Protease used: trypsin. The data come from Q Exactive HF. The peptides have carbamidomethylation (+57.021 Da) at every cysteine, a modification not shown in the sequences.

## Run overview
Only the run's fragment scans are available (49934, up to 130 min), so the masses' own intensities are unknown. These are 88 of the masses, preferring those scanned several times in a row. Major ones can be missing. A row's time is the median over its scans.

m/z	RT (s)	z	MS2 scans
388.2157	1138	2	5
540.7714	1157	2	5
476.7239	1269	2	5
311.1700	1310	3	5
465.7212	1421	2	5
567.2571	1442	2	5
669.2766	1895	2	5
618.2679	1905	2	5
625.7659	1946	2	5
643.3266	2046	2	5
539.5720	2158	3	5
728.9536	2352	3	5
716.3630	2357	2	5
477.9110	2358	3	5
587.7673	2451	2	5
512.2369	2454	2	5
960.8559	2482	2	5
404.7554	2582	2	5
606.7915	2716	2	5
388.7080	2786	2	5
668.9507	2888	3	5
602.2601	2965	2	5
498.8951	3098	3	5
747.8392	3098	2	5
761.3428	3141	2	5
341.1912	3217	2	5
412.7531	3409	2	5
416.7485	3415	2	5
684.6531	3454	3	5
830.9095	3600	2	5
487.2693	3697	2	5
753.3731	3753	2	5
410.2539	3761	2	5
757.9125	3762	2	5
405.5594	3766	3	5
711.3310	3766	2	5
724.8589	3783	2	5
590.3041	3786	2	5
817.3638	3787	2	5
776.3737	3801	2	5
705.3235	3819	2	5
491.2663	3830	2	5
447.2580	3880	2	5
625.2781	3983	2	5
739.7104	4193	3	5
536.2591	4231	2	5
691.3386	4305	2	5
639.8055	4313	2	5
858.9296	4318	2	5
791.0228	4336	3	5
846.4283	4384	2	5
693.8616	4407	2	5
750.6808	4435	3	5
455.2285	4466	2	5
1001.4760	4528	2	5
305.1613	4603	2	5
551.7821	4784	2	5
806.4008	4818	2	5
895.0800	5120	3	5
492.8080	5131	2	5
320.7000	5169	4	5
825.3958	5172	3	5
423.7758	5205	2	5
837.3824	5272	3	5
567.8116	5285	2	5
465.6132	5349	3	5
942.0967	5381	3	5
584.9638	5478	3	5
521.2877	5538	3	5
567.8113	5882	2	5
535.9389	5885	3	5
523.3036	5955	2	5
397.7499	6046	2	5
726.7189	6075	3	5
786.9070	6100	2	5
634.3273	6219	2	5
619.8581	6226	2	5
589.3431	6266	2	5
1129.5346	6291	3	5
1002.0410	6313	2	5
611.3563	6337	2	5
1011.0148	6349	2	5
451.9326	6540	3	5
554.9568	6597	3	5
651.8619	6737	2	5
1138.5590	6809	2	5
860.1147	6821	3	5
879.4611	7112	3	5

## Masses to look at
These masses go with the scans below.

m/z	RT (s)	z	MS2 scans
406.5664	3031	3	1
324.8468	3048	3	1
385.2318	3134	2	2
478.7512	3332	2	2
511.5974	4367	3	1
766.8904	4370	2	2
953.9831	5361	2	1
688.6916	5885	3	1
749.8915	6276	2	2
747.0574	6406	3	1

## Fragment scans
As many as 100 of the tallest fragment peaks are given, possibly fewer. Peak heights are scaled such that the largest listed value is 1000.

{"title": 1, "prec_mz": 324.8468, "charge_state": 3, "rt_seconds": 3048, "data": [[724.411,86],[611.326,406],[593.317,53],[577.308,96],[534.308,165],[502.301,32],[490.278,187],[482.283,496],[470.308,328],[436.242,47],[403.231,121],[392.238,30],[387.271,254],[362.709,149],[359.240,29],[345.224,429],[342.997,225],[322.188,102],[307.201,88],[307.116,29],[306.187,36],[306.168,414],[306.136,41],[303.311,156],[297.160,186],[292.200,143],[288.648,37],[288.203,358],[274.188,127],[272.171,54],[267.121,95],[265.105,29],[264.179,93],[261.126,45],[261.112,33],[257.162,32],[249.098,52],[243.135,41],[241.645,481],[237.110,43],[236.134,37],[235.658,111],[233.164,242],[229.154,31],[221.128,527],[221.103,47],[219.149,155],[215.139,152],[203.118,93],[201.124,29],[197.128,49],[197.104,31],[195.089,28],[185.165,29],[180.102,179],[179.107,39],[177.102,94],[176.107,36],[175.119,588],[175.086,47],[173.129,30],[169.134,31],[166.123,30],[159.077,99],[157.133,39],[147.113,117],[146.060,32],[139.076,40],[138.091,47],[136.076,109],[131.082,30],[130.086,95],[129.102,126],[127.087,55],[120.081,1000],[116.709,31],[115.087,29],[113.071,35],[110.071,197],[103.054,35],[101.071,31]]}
Peak labels: y1 +R 175.119 | y2 +I 288.203 | y3 +G 345.224 | y4 +H 482.283 | y4^2+ 241.645 | y5 +E 611.326 | y5^2+ 306.168 | y6 +L 724.411 | y6^2+ 362.709 | y7^2+ +F 436.242 | y5-H2O 593.317 | y5-H2O^2+ 297.160 | a2 221.128 | int HG 195.089 | int LE-CO 215.139 | int LE 243.135 | immonium H 110.071 | immonium F 120.081
Suggested sequence: TFLEHGIR
Probability correct: 99%
Lower-ranked matches: none found

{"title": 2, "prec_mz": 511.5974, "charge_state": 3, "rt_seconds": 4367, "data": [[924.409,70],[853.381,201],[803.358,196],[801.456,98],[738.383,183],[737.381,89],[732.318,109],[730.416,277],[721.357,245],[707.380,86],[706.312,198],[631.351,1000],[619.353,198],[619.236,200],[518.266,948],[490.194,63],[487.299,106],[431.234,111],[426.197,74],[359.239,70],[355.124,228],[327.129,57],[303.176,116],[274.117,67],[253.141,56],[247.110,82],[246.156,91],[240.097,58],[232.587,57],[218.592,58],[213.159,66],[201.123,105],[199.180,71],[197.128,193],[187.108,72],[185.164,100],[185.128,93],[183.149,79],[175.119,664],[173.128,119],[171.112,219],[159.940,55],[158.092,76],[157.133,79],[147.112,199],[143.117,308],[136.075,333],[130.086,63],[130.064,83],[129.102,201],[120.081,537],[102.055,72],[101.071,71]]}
Peak labels: y1 +R 175.119 | y2 +Q 303.176 | y3 +Q 431.234 | y4 +S 518.266 | y5 +I 631.351 | y6 +V 730.416 | y7 +A 801.456 | b2 +VM(ox) 247.110 | b4 +QD 490.194 | b5 +E 619.236 | b6 +L 732.318 | b7 +A 803.358 | y1-NH3 158.092 | b4-CH4SO 426.197 | int AV-CO 143.117 | int LA-CO 157.133 | int AV 171.112 | int IS-CO 173.128 | int LA 185.128 | int VI-CO 185.164 | int IS 201.123 | int VI 213.159 | immonium Q 101.071 | immonium E 102.055
Suggested sequence: VM(ox)QDELAVISQQR
Probability correct: 99%
Lower-ranked matches: none found

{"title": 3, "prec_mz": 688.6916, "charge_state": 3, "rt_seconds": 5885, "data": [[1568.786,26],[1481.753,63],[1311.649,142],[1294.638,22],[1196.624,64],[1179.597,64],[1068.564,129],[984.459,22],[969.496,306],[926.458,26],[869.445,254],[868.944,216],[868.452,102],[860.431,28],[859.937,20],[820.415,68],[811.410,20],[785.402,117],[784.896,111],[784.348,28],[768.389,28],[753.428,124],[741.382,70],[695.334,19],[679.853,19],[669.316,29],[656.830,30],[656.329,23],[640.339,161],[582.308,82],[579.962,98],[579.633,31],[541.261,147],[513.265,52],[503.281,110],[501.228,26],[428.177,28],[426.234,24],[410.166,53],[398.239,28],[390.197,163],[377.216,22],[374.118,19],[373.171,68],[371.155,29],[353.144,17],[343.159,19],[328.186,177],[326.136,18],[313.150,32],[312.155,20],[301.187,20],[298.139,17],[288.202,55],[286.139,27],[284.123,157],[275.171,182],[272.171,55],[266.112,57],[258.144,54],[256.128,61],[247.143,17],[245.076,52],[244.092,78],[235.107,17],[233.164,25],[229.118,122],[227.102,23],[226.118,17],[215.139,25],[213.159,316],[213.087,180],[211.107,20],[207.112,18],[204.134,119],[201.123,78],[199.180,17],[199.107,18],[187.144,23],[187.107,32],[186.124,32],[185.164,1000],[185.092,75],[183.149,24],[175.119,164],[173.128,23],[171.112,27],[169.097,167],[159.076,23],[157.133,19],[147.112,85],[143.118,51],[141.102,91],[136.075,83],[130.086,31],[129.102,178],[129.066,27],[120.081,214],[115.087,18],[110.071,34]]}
Peak labels: none made
Suggested sequence: unknown

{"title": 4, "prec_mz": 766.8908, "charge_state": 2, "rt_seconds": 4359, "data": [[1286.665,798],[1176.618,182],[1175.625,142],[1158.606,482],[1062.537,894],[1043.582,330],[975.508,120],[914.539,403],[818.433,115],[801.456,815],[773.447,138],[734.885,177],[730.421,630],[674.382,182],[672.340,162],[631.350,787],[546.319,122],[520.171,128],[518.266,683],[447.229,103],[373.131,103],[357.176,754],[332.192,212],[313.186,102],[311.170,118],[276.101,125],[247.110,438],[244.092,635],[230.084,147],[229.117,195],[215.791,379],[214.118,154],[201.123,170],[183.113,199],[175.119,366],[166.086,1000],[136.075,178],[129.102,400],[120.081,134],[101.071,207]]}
Same neutral mass as scan 2, at another charge and at about the same time. Shared peaks include scan 2's b2, y1, y4, y5, y6 and y7.
Peak labels: y1 +R 175.119 | y4 +SQQ 518.266 | y5 +I 631.350 | y6 +V 730.421 | y7 +A 801.456 | y8 +L 914.539 | y9 +E 1043.582 | y10 +D 1158.606 | y11 +Q 1286.665 | b2 +VM(ox) 247.110 | b2-CH4SO 183.113 | b3-CH4SO 311.170 | precursor-CH4SO^2+ 734.885 | int IS 201.123 | int QD 244.092 | int M(ox)Q 276.101 | int QDE 373.131 | int M(ox)QDE 520.171 | immonium Q 101.071
Suggested sequence: VM(ox)QDELAVISQQR
Probability correct: 99%
Lower-ranked matches: none found
Further peaks fit a co-eluting peptide: IDQLSSDVQTLNAK [z=2] - b2 229.117 | y3 332.192 | b3 357.176 | y5 546.319 | y6 674.382 | y7 773.447 | y9 975.508 | y10 1062.537 | y11 1175.625

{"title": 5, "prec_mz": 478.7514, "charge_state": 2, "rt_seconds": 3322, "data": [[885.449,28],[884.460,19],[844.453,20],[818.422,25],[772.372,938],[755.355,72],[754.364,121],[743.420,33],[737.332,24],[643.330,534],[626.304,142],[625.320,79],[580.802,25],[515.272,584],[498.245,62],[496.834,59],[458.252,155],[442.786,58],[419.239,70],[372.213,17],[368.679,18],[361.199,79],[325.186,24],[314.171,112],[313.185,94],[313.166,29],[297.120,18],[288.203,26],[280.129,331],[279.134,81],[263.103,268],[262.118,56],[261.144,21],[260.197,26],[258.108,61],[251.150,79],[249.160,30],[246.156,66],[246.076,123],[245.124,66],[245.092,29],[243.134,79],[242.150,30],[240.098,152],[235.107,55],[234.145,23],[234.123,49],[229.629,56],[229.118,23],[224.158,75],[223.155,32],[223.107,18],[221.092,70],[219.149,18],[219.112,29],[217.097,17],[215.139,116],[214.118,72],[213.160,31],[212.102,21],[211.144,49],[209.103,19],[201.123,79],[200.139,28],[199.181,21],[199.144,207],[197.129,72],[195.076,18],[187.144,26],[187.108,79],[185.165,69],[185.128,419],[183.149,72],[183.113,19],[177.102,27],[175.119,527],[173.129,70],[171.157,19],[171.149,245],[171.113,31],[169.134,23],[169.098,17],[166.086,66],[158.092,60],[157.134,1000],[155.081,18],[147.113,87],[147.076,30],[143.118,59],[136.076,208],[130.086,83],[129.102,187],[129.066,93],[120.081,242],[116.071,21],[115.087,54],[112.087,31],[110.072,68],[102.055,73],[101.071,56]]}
Peak labels: y1 +R 175.119 | y2 +W 361.199 | y3 +P 458.252 | y4 +G 515.272 | y5 +Q 643.330 | y6 +E 772.372 | y7 +L 885.449 | b2 +AL 185.128 | b3 +E 314.171 | y1-NH3 158.092 | y4-NH3 498.245 | y5-NH3 626.304 | y6-H2O 754.364 | a2 157.134 | int GP 155.081 | int LE-CO 215.139 | int EQ-H2O 240.098 | int LE 243.134 | int EQ 258.108 | immonium Q 101.071 | immonium E 102.055 | immonium R-NH3 112.087
Suggested sequence: ALEQGPWR
Probability correct: 99%
Lower-ranked matches: none found

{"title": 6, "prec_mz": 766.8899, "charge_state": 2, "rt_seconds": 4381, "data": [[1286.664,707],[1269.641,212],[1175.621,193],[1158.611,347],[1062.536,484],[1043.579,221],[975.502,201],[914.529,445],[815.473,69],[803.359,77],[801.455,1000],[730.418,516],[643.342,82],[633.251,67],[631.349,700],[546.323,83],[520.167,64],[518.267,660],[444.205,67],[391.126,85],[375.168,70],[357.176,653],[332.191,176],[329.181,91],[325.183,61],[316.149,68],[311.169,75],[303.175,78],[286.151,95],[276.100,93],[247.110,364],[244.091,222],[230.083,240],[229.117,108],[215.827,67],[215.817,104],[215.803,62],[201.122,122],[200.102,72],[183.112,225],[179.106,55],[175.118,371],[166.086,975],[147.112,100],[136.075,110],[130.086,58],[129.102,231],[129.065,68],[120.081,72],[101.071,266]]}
Same precursor as scan 4 and at about the same time. The peaks in common include that scan's y1, y4, y5, y6, y7, y9, y10 and y11.
Peak labels: y1 +R 175.118 | y2 +Q 303.175 | y4 +SQ 518.267 | y5 +I 631.349 | y6 +V 730.418 | y7 +A 801.455 | y9 +EL 1043.579 | y10 +D 1158.611 | y11 +Q 1286.664 | b2 +VM(ox) 247.110 | b3 +Q 375.168 | b7 803.359 | y2-NH3 286.151 | y11-NH3 1269.641 | b2-CH4SO 183.112 | b3-CH4SO 311.169 | int IS 201.122 | int QD 244.091 | int M(ox)Q 276.100 | int ISQ 329.181 | int M(ox)QD 391.126 | int M(ox)QDE 520.167 | immonium Q 101.071
Suggested sequence: VM(ox)QDELAVISQQR
Probability correct: 99%
Lower-ranked matches: none found

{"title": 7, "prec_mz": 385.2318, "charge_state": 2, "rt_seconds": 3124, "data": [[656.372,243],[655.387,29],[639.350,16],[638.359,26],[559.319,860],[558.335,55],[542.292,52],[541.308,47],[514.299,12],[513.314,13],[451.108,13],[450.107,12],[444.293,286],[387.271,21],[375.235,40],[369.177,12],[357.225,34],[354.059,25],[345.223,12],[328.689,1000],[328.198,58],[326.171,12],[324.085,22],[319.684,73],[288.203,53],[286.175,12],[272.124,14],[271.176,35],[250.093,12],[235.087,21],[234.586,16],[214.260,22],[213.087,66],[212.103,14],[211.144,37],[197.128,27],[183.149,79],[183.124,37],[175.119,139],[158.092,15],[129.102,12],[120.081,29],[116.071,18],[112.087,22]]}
Peak labels: y1 +R 175.119 | y2 +L 288.203 | y3 +V 387.271 | y4 +G 444.293 | y5 +D 559.319 | y6 +P 656.372 | y6^2+ 328.689 | b2 +LP 211.144 | b3 +D 326.171 | y1-NH3 158.092 | y2-NH3 271.176 | y5-H2O 541.308 | y5-NH3 542.292 | y6-H2O 638.359 | y6-NH3 639.350 | y6-H2O^2+ 319.684 | a2 183.149 | int PD 213.087 | int DGV 272.124 | int PDGV 369.177 | immonium R-NH3 112.087
Suggested sequence: LPDGVLR
Probability correct: 90%
Lower-ranked matches: none found

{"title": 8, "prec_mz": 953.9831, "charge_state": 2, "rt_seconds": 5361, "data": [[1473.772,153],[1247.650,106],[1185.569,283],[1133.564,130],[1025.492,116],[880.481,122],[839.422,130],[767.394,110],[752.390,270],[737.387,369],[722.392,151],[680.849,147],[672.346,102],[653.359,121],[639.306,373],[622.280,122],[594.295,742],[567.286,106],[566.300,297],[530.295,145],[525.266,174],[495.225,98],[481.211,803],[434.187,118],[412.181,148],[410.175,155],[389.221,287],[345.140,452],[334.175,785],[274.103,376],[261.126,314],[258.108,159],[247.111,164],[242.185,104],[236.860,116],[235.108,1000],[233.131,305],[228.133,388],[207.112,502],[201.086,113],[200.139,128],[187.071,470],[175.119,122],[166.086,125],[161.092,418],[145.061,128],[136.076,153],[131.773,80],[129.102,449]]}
Peak labels: y2 +AA 161.092 | y5 +SGE 434.187 | y12 1185.569 | b2 +AY 235.108 | b3 +V 334.175 | b4 +M(ox) 481.211 | b5 +L 594.295 | b6 +K 722.392 | b10 1133.564 | b10^2+ 567.286 | b12^2+ +LN 680.849 | b13 +L 1473.772 | b13^2+ 737.387 | b5-CH4SO 530.295 | a2 207.112 | a5 566.300 | int SG 145.061 | int GE 187.071 | int LN-CO 200.139 | int EA 201.086 | int LN 228.133 | int M(ox)L-CO 233.131 | int LK 242.185 | int VM(ox) 247.111 | int QE 258.108 | int M(ox)L 261.126 | int SGE 274.103 | int SGEA 345.140 | int M(ox)LK 389.221 | int YVM(ox) 410.175 | int PGQE 412.181 | int PGQEL 525.266 | int PGQELN 639.306 | immonium Y 136.076
Suggested sequence: AYVM(ox)LKPGQELNLSGEAA
Probability correct: 99%
Lower-ranked matches: none found

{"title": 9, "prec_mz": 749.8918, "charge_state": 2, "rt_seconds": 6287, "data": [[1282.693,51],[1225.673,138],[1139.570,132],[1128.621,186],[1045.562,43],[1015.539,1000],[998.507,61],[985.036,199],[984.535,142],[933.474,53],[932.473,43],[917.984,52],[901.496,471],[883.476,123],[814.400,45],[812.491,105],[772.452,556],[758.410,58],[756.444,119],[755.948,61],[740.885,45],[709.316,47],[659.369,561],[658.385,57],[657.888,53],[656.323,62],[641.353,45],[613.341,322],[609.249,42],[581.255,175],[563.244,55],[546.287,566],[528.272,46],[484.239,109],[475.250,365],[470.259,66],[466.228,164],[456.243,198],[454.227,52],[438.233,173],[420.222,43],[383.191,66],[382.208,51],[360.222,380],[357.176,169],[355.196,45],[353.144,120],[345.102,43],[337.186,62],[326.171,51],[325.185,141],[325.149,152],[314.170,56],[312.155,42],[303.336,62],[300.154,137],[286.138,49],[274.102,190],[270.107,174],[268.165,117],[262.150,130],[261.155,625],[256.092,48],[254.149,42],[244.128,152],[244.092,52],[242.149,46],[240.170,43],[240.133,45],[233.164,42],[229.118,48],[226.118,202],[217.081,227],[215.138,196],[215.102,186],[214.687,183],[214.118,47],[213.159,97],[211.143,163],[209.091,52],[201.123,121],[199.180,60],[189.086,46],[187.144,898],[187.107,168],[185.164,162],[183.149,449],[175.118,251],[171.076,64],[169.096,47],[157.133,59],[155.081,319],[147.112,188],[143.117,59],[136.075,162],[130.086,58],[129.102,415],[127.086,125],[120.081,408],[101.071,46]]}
Peak labels: none made
Suggested sequence: none found

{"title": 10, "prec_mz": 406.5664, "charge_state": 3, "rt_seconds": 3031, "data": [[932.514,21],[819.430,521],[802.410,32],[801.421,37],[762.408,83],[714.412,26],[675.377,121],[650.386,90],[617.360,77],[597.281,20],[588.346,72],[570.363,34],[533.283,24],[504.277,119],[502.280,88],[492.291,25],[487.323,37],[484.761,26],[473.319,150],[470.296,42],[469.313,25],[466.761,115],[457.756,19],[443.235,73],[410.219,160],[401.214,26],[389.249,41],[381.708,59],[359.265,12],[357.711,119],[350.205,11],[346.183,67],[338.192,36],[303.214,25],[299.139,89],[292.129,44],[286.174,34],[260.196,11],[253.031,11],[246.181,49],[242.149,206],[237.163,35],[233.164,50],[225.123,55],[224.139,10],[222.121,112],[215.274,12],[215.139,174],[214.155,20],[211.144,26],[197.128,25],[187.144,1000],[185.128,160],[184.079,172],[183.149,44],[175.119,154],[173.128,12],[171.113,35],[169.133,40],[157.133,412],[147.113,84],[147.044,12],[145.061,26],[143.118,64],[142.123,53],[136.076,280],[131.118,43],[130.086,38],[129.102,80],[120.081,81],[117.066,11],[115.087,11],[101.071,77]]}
Peak labels: y1 +R 175.119 | y2 +K 303.214 | y4 +GL 473.319 | y4^2+ 237.163 | y5 +D 588.346 | y6 +S 675.377 | y6^2+ 338.192 | y7 +S 762.408 | y7^2+ 381.708 | y8 +G 819.430 | y8^2+ 410.219 | y9 +L 932.514 | y9^2+ 466.761 | y10^2+ +A 502.280 | b2 +TI 215.139 | b3 +A 286.174 | y8-H2O 801.421 | y8-H2O^2+ 401.214 | y9-H2O^2+ 457.756 | b2-H2O 197.128 | a2 187.144 | int GS-CO 117.066 | int LG-CO 143.118 | int GS 145.061 | int IA-CO 157.133 | int LG 171.113 | int IA 185.128 | int ALG 242.149
Suggested sequence: TIALGSSDGLKR
Probability correct: 99%
Lower-ranked matches: none found

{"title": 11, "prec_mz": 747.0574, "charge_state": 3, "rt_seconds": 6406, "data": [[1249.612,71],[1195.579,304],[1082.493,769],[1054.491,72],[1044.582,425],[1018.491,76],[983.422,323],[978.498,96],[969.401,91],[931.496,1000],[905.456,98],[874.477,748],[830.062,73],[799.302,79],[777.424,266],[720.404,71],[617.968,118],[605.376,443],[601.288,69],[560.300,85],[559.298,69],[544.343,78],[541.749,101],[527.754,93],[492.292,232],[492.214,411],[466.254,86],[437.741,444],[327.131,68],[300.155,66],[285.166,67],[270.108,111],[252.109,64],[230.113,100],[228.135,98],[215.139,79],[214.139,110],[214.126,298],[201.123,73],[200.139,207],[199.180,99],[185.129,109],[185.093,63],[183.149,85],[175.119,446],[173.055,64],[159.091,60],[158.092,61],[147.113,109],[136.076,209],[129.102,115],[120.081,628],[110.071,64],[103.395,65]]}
Peak labels: y1 +R 175.119 | y4 +GFL 492.292 | y5 +L 605.376 | y6 +D 720.404 | y7 +G 777.424 | y8 +P 874.477 | y8^2+ 437.741 | y9 +G 931.496 | y9^2+ 466.254 | y10 +L 1044.582 | b2 +IA 185.129 | b9 983.422 | b9^2+ 492.214 | b10 +V 1082.493 | b10^2+ 541.749 | b11 +I 1195.579 | y1-NH3 158.092 | b10-CH4SO 1018.491 | a10 1054.491 | int GD 173.055 | int HN 252.109 | int PGD 270.108 | int GPGD 327.131 | immonium H 110.071 | immonium F 120.081
Suggested sequence: IAVM(ox)HNADDVILGPGDLGFLR
Probability correct: 99%
Lower-ranked matches: none found

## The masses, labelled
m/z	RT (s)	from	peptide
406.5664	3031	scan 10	TIALGSSDGLKR
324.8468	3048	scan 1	TFLEHGIR
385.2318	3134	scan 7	LPDGVLR
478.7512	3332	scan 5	ALEQGPWR
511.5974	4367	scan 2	VM(ox)QDELAVISQQR
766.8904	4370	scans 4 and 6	VM(ox)QDELAVISQQR
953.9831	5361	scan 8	AYVM(ox)LKPGQELNLSGEAA
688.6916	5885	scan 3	unknown
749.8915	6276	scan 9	unknown
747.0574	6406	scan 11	IAVM(ox)HNADDVILGPGDLGFLR